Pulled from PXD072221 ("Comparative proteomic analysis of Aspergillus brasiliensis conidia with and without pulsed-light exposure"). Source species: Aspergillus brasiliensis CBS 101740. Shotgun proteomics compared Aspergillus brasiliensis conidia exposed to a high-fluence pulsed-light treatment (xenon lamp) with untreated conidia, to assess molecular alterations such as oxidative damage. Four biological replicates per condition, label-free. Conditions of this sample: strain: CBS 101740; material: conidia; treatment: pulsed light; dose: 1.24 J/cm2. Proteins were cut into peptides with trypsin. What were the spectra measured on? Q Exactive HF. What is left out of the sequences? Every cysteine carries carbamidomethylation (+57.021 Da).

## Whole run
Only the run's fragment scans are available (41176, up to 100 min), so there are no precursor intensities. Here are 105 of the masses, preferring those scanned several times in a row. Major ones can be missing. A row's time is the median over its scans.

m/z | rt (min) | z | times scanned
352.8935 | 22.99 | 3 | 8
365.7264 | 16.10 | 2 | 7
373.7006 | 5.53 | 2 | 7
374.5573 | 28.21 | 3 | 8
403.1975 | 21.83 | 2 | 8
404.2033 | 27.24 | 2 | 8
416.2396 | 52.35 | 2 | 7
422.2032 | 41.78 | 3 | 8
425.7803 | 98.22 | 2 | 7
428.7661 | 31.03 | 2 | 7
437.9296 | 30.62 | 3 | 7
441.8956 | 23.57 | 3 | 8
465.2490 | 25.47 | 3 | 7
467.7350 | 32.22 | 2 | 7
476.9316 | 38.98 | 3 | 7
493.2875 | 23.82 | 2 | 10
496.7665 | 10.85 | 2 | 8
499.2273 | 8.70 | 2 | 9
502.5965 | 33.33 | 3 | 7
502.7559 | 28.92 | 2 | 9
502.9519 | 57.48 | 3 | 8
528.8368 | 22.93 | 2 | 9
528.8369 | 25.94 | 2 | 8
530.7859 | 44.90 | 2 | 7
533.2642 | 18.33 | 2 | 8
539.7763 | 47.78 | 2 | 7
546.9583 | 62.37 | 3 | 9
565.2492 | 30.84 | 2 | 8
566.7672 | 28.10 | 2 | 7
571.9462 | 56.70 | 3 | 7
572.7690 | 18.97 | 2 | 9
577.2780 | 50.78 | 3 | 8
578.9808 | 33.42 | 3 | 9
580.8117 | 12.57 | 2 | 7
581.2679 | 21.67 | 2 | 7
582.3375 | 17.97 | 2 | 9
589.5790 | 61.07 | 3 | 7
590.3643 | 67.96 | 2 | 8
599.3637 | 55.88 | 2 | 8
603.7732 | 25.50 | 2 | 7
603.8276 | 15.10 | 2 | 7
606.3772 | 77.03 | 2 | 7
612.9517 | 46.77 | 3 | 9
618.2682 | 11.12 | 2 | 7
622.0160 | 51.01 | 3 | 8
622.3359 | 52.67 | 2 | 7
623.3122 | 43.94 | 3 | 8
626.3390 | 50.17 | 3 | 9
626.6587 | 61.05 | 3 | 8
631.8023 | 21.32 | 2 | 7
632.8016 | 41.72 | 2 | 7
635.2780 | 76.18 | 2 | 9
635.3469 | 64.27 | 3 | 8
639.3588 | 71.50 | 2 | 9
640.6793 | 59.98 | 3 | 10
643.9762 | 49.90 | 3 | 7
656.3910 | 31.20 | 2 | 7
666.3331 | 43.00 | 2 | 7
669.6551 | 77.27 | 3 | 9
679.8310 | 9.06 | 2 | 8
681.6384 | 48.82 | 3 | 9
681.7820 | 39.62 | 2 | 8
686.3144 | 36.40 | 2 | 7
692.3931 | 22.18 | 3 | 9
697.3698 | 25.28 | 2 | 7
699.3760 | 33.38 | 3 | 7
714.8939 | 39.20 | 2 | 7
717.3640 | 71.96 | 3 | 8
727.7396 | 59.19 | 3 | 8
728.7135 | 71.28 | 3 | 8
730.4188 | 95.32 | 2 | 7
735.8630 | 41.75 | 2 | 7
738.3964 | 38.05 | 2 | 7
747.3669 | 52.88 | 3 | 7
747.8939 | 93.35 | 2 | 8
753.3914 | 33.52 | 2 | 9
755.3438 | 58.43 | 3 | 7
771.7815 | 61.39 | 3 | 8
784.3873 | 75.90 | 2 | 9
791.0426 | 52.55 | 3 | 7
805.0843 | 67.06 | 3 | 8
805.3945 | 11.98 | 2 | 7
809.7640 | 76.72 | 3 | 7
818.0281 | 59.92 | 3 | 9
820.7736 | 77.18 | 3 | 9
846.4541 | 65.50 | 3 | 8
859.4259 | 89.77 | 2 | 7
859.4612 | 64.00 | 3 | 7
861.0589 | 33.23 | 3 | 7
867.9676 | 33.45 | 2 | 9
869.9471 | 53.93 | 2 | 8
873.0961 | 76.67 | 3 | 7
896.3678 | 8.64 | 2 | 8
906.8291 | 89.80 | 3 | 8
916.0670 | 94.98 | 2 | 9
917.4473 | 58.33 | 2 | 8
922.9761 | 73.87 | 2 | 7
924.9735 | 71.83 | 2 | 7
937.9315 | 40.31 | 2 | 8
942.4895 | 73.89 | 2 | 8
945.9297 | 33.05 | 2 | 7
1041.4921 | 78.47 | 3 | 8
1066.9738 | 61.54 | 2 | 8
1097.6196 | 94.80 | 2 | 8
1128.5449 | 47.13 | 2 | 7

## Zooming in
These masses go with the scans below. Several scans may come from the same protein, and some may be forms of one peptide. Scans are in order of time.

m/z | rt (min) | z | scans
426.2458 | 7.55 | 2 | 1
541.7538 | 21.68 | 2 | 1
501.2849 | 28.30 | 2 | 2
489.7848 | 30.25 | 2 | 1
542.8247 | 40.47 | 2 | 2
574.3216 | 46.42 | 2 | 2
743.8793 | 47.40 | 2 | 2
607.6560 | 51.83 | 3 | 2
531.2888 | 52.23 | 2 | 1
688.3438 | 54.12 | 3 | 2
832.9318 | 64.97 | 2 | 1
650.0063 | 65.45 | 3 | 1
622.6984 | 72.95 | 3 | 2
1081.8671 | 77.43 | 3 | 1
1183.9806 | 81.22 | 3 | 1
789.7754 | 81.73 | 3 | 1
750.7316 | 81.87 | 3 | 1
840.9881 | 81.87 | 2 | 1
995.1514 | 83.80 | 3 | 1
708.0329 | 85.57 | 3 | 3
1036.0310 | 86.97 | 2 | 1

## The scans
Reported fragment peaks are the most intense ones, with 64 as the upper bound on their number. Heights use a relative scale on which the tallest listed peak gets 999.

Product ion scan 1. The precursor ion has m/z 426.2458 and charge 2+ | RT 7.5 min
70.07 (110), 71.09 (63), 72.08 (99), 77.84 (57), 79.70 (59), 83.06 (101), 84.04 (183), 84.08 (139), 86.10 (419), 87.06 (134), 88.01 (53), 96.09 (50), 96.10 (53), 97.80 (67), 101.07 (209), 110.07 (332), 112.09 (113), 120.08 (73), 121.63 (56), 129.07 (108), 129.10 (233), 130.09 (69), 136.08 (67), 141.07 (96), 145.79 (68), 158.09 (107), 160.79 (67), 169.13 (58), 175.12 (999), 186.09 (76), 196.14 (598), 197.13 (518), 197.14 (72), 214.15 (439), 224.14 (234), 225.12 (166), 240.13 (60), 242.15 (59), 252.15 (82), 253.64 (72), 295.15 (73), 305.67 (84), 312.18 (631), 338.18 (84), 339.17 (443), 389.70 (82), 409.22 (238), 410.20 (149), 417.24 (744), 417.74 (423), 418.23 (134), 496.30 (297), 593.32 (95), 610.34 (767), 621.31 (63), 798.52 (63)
Proposed peptide: QLNAIHR
Match probability: 0.95
Alternatives: none in contention
Source protein: Ribosomal protein L15 (ASPBRDRAFT_172742, A0A1L9UTQ4)
Matched peaks:
ion	m/z
y1	175.12
y2	312.18
y4	496.30
y5	610.34
y5^2+	305.67
b2	242.15
y1-17	158.09
y2-17	295.15
y5-17	593.32
b2-18	224.14
b2-17	225.12
b3-18	338.18
b3-17	339.17
b4-18	409.22
b4-17	410.20
a1	101.07
a2	214.15
precursor-18^2+	417.24
precursor-17^2+	417.74
int(NA)	186.09
immonium Q-17	84.04
immonium L/I	86.10
immonium N	87.06
immonium H	110.07
immonium R-17	112.09

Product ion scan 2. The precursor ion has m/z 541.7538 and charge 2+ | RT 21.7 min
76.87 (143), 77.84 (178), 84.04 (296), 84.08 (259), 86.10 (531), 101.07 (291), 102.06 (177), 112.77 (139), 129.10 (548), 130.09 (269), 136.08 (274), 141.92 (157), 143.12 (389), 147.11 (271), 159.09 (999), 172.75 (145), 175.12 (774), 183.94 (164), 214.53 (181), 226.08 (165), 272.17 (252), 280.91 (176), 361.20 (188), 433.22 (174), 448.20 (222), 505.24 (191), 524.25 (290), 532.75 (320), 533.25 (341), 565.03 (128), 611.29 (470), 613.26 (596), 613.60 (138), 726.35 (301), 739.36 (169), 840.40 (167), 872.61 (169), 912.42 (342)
Proposed peptide: QNTQSYWR
Match probability: 0.99
Alternatives: none in contention
Source protein: Ribosomal protein L15 (ASPBRDRAFT_172742, A0A1L9UTQ4)
Matched peaks:
ion	m/z
y1	175.12
y2	361.20
y4	611.29
y5	739.36
y6	840.40
b2-17	226.08
a1	101.07
precursor-18^2+	532.75
precursor-17^2+	533.25
immonium Q-17	84.04
immonium Y	136.08
immonium W	159.09

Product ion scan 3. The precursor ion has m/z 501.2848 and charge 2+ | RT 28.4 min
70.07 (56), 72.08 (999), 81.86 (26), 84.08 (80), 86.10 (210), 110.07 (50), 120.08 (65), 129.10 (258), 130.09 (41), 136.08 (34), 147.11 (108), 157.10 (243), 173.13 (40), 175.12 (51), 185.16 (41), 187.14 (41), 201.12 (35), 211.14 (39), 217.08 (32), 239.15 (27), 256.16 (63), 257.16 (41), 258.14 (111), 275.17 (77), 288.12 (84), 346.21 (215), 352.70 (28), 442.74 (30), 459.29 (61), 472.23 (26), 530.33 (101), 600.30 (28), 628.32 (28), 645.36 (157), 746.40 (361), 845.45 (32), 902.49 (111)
Proposed peptide: VGVTDAIAQK
Match probability: 0.99
Alternatives: none in contention
Source protein: Succinate--CoA ligase [ADP-forming] subunit beta, mitochondrial (ASPBRDRAFT_165149, A0A1L9UZ11)
Matched peaks:
ion	m/z
y1	147.11
y2	275.17
y3	346.21
y4	459.29
y5	530.33
y6	645.36
y7	746.40
y9	902.49
b2	157.10
b3	256.16
y1-17	130.09
y2-18	257.16
y2-17	258.14
y9-18^2+	442.74
a2	129.10
int(VT-28)	173.13
int(VT)	201.12
int(TD)	217.08
int(TDA)	288.12
immonium V	72.08
immonium K-17	84.08
immonium L/I	86.10

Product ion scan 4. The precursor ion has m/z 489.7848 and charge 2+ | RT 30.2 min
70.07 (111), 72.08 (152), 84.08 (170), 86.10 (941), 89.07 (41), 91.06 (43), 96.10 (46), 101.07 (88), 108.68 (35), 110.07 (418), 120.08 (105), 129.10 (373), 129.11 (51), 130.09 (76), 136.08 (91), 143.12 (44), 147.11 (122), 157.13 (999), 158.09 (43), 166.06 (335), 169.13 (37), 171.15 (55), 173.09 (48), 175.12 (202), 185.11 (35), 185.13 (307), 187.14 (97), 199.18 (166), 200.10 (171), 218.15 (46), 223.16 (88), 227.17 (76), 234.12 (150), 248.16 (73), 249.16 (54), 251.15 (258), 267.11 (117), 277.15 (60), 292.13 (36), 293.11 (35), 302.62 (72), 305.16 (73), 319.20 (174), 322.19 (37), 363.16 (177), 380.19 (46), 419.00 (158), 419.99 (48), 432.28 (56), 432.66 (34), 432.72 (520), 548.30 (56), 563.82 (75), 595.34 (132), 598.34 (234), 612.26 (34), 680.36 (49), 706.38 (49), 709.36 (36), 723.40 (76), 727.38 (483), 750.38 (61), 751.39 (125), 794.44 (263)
Proposed peptide: AIAQYIATK
Match probability: 0.99
Alternatives: none in contention
Source protein: GST N-terminal domain-containing protein (ASPBRDRAFT_35578, A0A1L9U2M5)
Matched peaks:
ion	m/z
y1	147.11
y2	248.16
y3	319.20
y4	432.28
y5	595.34
y6	723.40
y7	794.44
b2	185.13
y1-18	129.10
y1-17	130.09
y6-17	706.38
a2	157.13
int(AQY)	363.16
immonium K-17	84.08
immonium L/I	86.10
immonium Q	101.07
immonium Y	136.08

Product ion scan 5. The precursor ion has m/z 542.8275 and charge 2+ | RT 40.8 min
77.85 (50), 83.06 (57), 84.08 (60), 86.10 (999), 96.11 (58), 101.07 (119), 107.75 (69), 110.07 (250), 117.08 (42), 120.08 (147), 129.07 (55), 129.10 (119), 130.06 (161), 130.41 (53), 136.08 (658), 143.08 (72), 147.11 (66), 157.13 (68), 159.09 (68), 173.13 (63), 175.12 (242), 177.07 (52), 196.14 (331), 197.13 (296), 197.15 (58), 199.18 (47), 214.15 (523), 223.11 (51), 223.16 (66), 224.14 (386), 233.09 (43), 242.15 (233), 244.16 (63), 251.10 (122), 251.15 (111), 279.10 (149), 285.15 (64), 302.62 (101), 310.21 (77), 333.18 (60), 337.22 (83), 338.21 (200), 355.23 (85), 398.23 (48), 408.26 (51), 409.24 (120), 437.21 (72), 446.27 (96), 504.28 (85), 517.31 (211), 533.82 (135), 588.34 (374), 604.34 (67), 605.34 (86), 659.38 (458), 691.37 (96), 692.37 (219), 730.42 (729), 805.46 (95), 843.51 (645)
Proposed peptide: QLIAAAAIGTR
Match probability: 0.99
Alternatives: none in contention
Source protein: Inosine-5'-monophosphate dehydrogenase (ASPBRDRAFT_42584, A0A1L9UMC6)
Matched peaks:
ion	m/z
y1	175.12
y3	333.18
y4	446.27
y5	517.31
y6	588.34
y7	659.38
y8	730.42
y9	843.51
b2	242.15
b3	355.23
b2-18	224.14
b3-18	337.22
b3-17	338.21
b4-18	408.26
b4-17	409.24
a1	101.07
a2	214.15
precursor-18^2+	533.82
int(AA)	143.08
int(AAAA)	285.15
immonium L/I	86.10

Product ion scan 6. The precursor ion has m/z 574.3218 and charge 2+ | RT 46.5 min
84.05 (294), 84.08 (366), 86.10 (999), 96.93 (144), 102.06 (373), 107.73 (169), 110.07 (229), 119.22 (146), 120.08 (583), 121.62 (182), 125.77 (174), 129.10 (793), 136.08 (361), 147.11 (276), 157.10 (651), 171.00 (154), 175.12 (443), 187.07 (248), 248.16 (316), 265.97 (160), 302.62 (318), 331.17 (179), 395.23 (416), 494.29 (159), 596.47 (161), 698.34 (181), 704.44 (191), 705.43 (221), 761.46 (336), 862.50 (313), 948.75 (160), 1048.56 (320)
Proposed peptide: VGETGPLVFTK
Match probability: 0.99
Alternatives: none in contention
Source protein: FACT complex subunit (ASPBRDRAFT_195684, A0A1L9UN96)
Matched peaks:
ion	m/z
y1	147.11
y2	248.16
y3	395.23
y4	494.29
y6	704.44
y7	761.46
y8	862.50
y10	1048.56
b2	157.10
a2	129.10
int(GE)	187.07
immonium E-18	84.05
immonium K-17	84.08
immonium L/I	86.10
immonium E	102.06
immonium F	120.08

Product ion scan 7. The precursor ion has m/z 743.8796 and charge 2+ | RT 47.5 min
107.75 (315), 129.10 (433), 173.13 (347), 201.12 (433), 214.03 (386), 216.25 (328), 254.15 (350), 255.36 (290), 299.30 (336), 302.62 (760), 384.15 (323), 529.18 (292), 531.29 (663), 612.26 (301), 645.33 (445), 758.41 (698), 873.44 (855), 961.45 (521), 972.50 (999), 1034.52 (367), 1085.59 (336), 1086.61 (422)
Proposed peptide: ENGTLVDLNPTTGR
Match probability: 0.90
Alternatives: none in contention
Source protein: SnoaL-like domain-containing protein (ASPBRDRAFT_34423, A0A1L9U612)
Matched peaks:
ion	m/z
y5	531.29
y6	645.33
y7	758.41
y8	873.44
y9	972.50
y10	1085.59
b4-18	384.15

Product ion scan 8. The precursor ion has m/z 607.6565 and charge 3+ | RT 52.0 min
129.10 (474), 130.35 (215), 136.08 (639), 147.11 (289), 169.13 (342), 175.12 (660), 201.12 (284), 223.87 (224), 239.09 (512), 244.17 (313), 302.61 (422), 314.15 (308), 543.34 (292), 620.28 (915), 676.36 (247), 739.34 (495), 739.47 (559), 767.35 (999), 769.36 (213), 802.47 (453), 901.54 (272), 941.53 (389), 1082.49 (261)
Proposed peptide: RYENGFISDPVVLSPK
Match probability: 0.90
Alternatives: none in contention
Source protein: Inosine-5'-monophosphate dehydrogenase (ASPBRDRAFT_42584, A0A1L9UMC6)
Matched peaks:
ion	m/z
y1	147.11
y2	244.17
y7	739.47
y9	941.53
b5	620.28
b6	767.35
b9	1082.49
y1-18	129.10
int(IS)	201.12
immonium Y	136.08

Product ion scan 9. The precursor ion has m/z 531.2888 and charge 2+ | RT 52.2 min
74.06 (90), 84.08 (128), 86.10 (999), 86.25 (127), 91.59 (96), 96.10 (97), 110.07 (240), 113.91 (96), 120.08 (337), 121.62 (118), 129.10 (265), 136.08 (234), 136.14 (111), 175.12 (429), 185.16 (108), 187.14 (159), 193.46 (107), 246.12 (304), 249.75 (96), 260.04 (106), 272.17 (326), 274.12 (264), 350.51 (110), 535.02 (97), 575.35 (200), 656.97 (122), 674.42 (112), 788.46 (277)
Proposed peptide: SWNVTSVIR
Match probability: 0.70
Alternatives: none in contention
Source protein: NAD(P)-binding domain-containing protein (ASPBRDRAFT_196002, A0A1L9UJL6), if the peptide is right
Matched peaks:
ion	m/z
y1	175.12
y5	575.35
y6	674.42
y7	788.46
b2	274.12
a2	246.12
immonium T	74.06
immonium L/I	86.10

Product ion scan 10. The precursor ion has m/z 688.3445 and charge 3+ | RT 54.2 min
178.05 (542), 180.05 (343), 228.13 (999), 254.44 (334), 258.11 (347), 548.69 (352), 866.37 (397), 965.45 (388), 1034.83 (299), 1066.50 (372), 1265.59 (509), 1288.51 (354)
Proposed peptide: VQLLSEQAQTVDFEHYR
Match probability: 0.90
Alternatives: none in contention
Source protein: ATP synthase subunit d, mitochondrial (ASPBRDRAFT_46373, A0A1L9UBK4)
Matched peaks:
ion	m/z
y6	866.37
y7	965.45
y8	1066.50
y10	1265.59
b2	228.13
int(EQ)	258.11

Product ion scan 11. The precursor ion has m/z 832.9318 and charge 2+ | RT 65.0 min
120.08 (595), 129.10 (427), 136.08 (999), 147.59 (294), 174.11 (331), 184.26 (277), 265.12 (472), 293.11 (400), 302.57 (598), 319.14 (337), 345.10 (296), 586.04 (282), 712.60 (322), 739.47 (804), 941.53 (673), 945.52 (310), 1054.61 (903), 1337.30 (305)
Proposed peptide: YENGFISDPVVLSPK
Match probability: 0.90
Alternatives: none in contention
Source protein: Inosine-5'-monophosphate dehydrogenase (ASPBRDRAFT_42584, A0A1L9UMC6)
Matched peaks:
ion	m/z
y7	739.47
y9	941.53
y10	1054.61
b2	293.11
y1-18	129.10
a2	265.12
int(NGF)	319.14
immonium F	120.08
immonium Y	136.08

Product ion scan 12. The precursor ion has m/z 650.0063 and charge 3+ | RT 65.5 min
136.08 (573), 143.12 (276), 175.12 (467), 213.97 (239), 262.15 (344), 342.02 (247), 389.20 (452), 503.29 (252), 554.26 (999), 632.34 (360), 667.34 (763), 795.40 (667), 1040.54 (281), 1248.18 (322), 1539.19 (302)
Proposed peptide: VPVLQDTETGIQIYESR
Match probability: 0.90
Alternatives: none in contention
Source protein: GST N-terminal domain-containing protein (ASPBRDRAFT_35578, A0A1L9U2M5)
Matched peaks:
ion	m/z
y1	175.12
y2	262.15
y4	554.26
y5	667.34
y6	795.40
b10	1040.54
y6-18^2+	389.20
immonium Y	136.08

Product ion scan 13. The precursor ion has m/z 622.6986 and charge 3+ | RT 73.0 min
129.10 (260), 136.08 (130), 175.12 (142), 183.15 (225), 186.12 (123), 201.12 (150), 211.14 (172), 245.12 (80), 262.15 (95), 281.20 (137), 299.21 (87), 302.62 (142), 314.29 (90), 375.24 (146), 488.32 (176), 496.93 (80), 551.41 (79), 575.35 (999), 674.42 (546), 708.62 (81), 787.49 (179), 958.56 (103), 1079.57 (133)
Proposed peptide: GKLPIVDANGNLVSLLSR
Match probability: 0.99
Alternatives: none in contention
Source protein: Inosine-5'-monophosphate dehydrogenase (ASPBRDRAFT_42584, A0A1L9UMC6)
Matched peaks:
ion	m/z
y1	175.12
y2	262.15
y3	375.24
y4	488.32
y5	575.35
y6	674.42
y9	958.56
b2	186.12
b3	299.21
b11	1079.57
y2-17	245.12
b3-18	281.20
int(LP-28)	183.15
int(SL)	201.12
int(LP)	211.14

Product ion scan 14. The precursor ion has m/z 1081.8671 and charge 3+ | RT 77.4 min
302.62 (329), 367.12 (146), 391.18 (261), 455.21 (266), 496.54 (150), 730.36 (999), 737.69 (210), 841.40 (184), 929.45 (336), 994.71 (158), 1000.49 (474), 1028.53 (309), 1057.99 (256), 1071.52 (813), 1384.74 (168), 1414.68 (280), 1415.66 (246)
Proposed peptide: TLENIETARPFEDLTVDEVAAAQPEIDEK
Match probability: 0.90
Alternatives: none in contention
Source protein: ATP synthase subunit d, mitochondrial (ASPBRDRAFT_46373, A0A1L9UBK4)
Matched peaks:
ion	m/z
y3	391.18
y6	730.36
y8	929.45
y9	1000.49
y10	1071.52
y13	1414.68
b9	1028.53
y7-17	841.40
int(PEID)	455.21

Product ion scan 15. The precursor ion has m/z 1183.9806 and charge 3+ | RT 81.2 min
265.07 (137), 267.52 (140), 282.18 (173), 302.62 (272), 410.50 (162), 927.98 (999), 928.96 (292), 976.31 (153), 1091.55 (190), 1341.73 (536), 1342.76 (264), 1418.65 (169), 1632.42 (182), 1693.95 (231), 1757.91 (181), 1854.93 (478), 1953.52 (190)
Proposed peptide: KLVGNAQLEFVAAPALAPPEVQVNPELLAEYEK as its M+2 isotope
Match probability: 0.60
Alternatives: none in contention
Source protein: GTP-binding nuclear protein (ASPBRDRAFT_40949, A0A1L9UNS6), if the peptide is right
Matched peaks:
ion	m/z
y9	1091.55
y15	1757.91
y16	1854.93
y16^2+	927.98
b13	1341.73
b17	1693.95
int(PAL)	282.18

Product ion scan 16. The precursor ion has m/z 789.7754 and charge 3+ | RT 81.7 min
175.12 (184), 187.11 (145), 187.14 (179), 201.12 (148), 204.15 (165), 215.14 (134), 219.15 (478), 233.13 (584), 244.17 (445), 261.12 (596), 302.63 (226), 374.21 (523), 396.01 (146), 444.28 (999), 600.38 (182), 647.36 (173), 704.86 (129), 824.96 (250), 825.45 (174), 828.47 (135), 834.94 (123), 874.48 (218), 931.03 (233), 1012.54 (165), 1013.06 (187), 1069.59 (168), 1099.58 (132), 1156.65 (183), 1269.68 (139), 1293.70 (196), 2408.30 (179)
Proposed peptide: FVPYLVAGVQHSLQDIGVPSLK
Match probability: 0.90
Alternatives: none in contention
Source protein: Inosine-5'-monophosphate dehydrogenase (ASPBRDRAFT_42584, A0A1L9UMC6)
Matched peaks:
ion	m/z
y4	444.28
y6	600.38
y8	828.47
y11	1156.65
y12	1293.70
y12^2+	647.36
y16^2+	824.96
y17^2+	874.48
y18^2+	931.03
y19^2+	1012.54
a2	219.15
int(SL)	201.12
int(PY-28)	233.13
int(PY)	261.12
int(PYL)	374.21

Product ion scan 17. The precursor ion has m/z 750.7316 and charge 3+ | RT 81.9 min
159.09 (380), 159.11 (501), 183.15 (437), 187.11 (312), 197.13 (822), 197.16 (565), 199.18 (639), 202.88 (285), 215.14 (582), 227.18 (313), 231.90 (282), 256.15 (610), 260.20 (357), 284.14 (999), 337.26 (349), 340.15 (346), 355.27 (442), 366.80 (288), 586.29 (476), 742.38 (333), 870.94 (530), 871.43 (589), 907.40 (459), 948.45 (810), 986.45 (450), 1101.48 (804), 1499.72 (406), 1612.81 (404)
Proposed peptide: KLLPWLDGLLDEDERYFK
Match probability: 0.90
Alternatives: none in contention
Source protein: Fructose-bisphosphate aldolase (ASPBRDRAFT_115671, A0A1L9UX01)
Matched peaks:
ion	m/z
y5	742.38
y7	986.45
y8	1101.48
y12	1499.72
y13	1612.81
y15^2+	948.45
b3	355.27
b3-18	337.26
immonium W	159.09

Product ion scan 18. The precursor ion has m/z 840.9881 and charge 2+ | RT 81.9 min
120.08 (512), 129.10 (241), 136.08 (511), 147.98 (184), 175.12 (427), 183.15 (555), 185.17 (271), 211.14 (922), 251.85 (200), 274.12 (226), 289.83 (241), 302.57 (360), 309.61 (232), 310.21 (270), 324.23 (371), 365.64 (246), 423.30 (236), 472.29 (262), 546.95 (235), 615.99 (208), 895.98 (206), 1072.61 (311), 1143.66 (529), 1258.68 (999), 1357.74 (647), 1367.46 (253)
Proposed peptide: LPIVDANGNLVSLLSR
Match probability: 0.90
Alternatives: none in contention
Source protein: Inosine-5'-monophosphate dehydrogenase (ASPBRDRAFT_42584, A0A1L9UMC6)
Matched peaks:
ion	m/z
y1	175.12
y10	1072.61
y11	1143.66
y12	1258.68
y13	1357.74
b2	211.14
b3	324.23
b4	423.30
a2	183.15
int(PIV)	310.21

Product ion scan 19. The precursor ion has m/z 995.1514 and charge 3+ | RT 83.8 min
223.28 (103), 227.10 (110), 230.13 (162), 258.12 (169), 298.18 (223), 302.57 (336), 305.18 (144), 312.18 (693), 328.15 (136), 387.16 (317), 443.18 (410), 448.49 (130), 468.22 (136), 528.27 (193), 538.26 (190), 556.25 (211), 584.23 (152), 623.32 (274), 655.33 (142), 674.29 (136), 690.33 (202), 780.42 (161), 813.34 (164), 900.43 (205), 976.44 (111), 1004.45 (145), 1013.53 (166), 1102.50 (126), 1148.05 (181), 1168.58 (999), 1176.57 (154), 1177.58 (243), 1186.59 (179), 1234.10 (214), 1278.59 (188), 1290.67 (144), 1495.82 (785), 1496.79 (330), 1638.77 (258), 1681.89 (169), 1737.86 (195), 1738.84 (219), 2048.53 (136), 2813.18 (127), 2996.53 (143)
Proposed peptide: WAEFGVPETDIVAYDIYLNYPVDHR as its M+1 isotope
Match probability: 0.90
Alternatives: none in contention
Source protein: Peptidase M28 domain-containing protein (ASPBRDRAFT_44760, A0A1L9UFV9)
Matched peaks:
ion	m/z
y2	312.18
y5	623.32
y7	900.43
y8	1013.53
y9	1176.57
y13	1638.77
y14	1737.86
b2	258.12
b3	387.16
b6	690.33
a2	230.13
int(PET)	328.15
int(PETD)	443.18
int(PETDIV)	655.33
y9 M+1	1177.58

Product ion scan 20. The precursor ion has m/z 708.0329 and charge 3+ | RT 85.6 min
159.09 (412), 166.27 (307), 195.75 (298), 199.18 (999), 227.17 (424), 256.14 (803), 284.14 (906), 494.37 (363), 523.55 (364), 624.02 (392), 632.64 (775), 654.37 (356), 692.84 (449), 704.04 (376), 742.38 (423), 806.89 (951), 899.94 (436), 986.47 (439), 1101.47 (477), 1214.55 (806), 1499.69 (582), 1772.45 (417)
Compared with scan 17, the neutral mass is about 128.10 Da lighter. Recurring here: scan 17's y5, y7, y8 and y12. Shifted by that mass: that scan's b3 to 227.17 (b2 here).
Proposed peptide: LLPWLDGLLDEDERYFK
Match probability: 0.99
Alternatives: none in contention
Source protein: Fructose-bisphosphate aldolase (ASPBRDRAFT_115671, A0A1L9UX01)
Matched peaks:
ion	m/z
y5	742.38
y7	986.47
y8	1101.47
y9	1214.55
y11^2+	692.84
y12	1499.69
y13^2+	806.89
y14^2+	899.94
y15^3+	632.64
b2	227.17
a2	199.18
int(PW-28)	256.14
int(PW)	284.14
immonium W	159.09

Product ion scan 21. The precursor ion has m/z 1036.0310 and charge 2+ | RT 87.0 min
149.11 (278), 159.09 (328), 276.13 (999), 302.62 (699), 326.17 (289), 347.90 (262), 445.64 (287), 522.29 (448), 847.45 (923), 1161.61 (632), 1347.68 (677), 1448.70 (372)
Proposed peptide: GAFVFTTWSGGLPIDDFIK
Match probability: 0.90
Alternatives: none in contention
Source protein: SnoaL-like domain-containing protein (ASPBRDRAFT_34423, A0A1L9U612)
Matched peaks:
ion	m/z
y4	522.29
y7	847.45
y11	1161.61
y12	1347.68
b3	276.13
int(PID)	326.17
immonium W	159.09

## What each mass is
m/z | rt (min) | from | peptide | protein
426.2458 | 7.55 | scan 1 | QLNAIHR | Ribosomal protein L15 (A0A1L9UTQ4)
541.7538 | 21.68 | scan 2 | QNTQSYWR | Ribosomal protein L15 (A0A1L9UTQ4)
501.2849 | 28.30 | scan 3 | VGVTDAIAQK | Succinate--CoA ligase [ADP-forming] subunit beta, mitochondrial (A0A1L9UZ11)
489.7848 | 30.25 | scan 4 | AIAQYIATK | GST N-terminal domain-containing protein (A0A1L9U2M5)
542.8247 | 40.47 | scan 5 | QLIAAAAIGTR | Inosine-5'-monophosphate dehydrogenase (A0A1L9UMC6)
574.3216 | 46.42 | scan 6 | VGETGPLVFTK | FACT complex subunit (A0A1L9UN96)
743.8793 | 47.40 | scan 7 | ENGTLVDLNPTTGR | SnoaL-like domain-containing protein (A0A1L9U612)
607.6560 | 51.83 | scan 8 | RYENGFISDPVVLSPK | Inosine-5'-monophosphate dehydrogenase (A0A1L9UMC6)
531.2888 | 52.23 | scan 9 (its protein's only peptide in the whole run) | SWNVTSVIR (uncertain) | NAD(P)-binding domain-containing protein (A0A1L9UJL6), if the peptide is right (rests on one peptide)
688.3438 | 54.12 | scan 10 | VQLLSEQAQTVDFEHYR | ATP synthase subunit d, mitochondrial (A0A1L9UBK4)
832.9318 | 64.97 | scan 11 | YENGFISDPVVLSPK | Inosine-5'-monophosphate dehydrogenase (A0A1L9UMC6)
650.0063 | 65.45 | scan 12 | VPVLQDTETGIQIYESR | GST N-terminal domain-containing protein (A0A1L9U2M5)
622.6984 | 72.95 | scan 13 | GKLPIVDANGNLVSLLSR | Inosine-5'-monophosphate dehydrogenase (A0A1L9UMC6)
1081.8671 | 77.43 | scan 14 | TLENIETARPFEDLTVDEVAAAQPEIDEK | ATP synthase subunit d, mitochondrial (A0A1L9UBK4)
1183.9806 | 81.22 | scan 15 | KLVGNAQLEFVAAPALAPPEVQVNPELLAEYEK as its M+2 isotope (uncertain) | GTP-binding nuclear protein (A0A1L9UNS6), if the peptide is right
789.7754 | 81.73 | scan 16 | FVPYLVAGVQHSLQDIGVPSLK | Inosine-5'-monophosphate dehydrogenase (A0A1L9UMC6)
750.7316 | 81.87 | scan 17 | KLLPWLDGLLDEDERYFK | Fructose-bisphosphate aldolase (A0A1L9UX01)
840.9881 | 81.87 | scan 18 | LPIVDANGNLVSLLSR | Inosine-5'-monophosphate dehydrogenase (A0A1L9UMC6)
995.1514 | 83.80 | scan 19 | WAEFGVPETDIVAYDIYLNYPVDHR as its M+1 isotope | Peptidase M28 domain-containing protein (A0A1L9UFV9)
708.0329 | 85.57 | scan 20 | LLPWLDGLLDEDERYFK | Fructose-bisphosphate aldolase (A0A1L9UX01)
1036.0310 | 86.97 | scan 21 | GAFVFTTWSGGLPIDDFIK | SnoaL-like domain-containing protein (A0A1L9U612)

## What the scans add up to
- Scans 1 and 2: 2 peptides of Ribosomal protein L15 (ASPBRDRAFT_172742, A0A1L9UTQ4). These scans cover residues 32-38 and 194-201 of its 203 residues.
- Scans 4 and 12: 2 peptides of GST N-terminal domain-containing protein (ASPBRDRAFT_35578, A0A1L9U2M5). These scans cover residues 615-640 of its 775 residues.
- Scans 5, 8, 11, 13, 16 and 18: 6 peptides of Inosine-5'-monophosphate dehydrogenase (ASPBRDRAFT_42584, A0A1L9UMC6). These scans cover residues 40-55, 134-151, 171-181 and 397-418 of its 456 residues.
- Scans 7 and 21: 2 peptides of SnoaL-like domain-containing protein (ASPBRDRAFT_34423, A0A1L9U612). These scans cover residues 58-76 and 92-105 of its 237 residues.
- Scans 10 and 14: 2 peptides of ATP synthase subunit d, mitochondrial (ASPBRDRAFT_46373, A0A1L9UBK4). These scans cover residues 43-59 and 120-148 of its 173 residues.
- Scans 17 and 20: 2 peptides of Fructose-bisphosphate aldolase (ASPBRDRAFT_115671, A0A1L9UX01). These scans cover residues 115-132 of its 360 residues.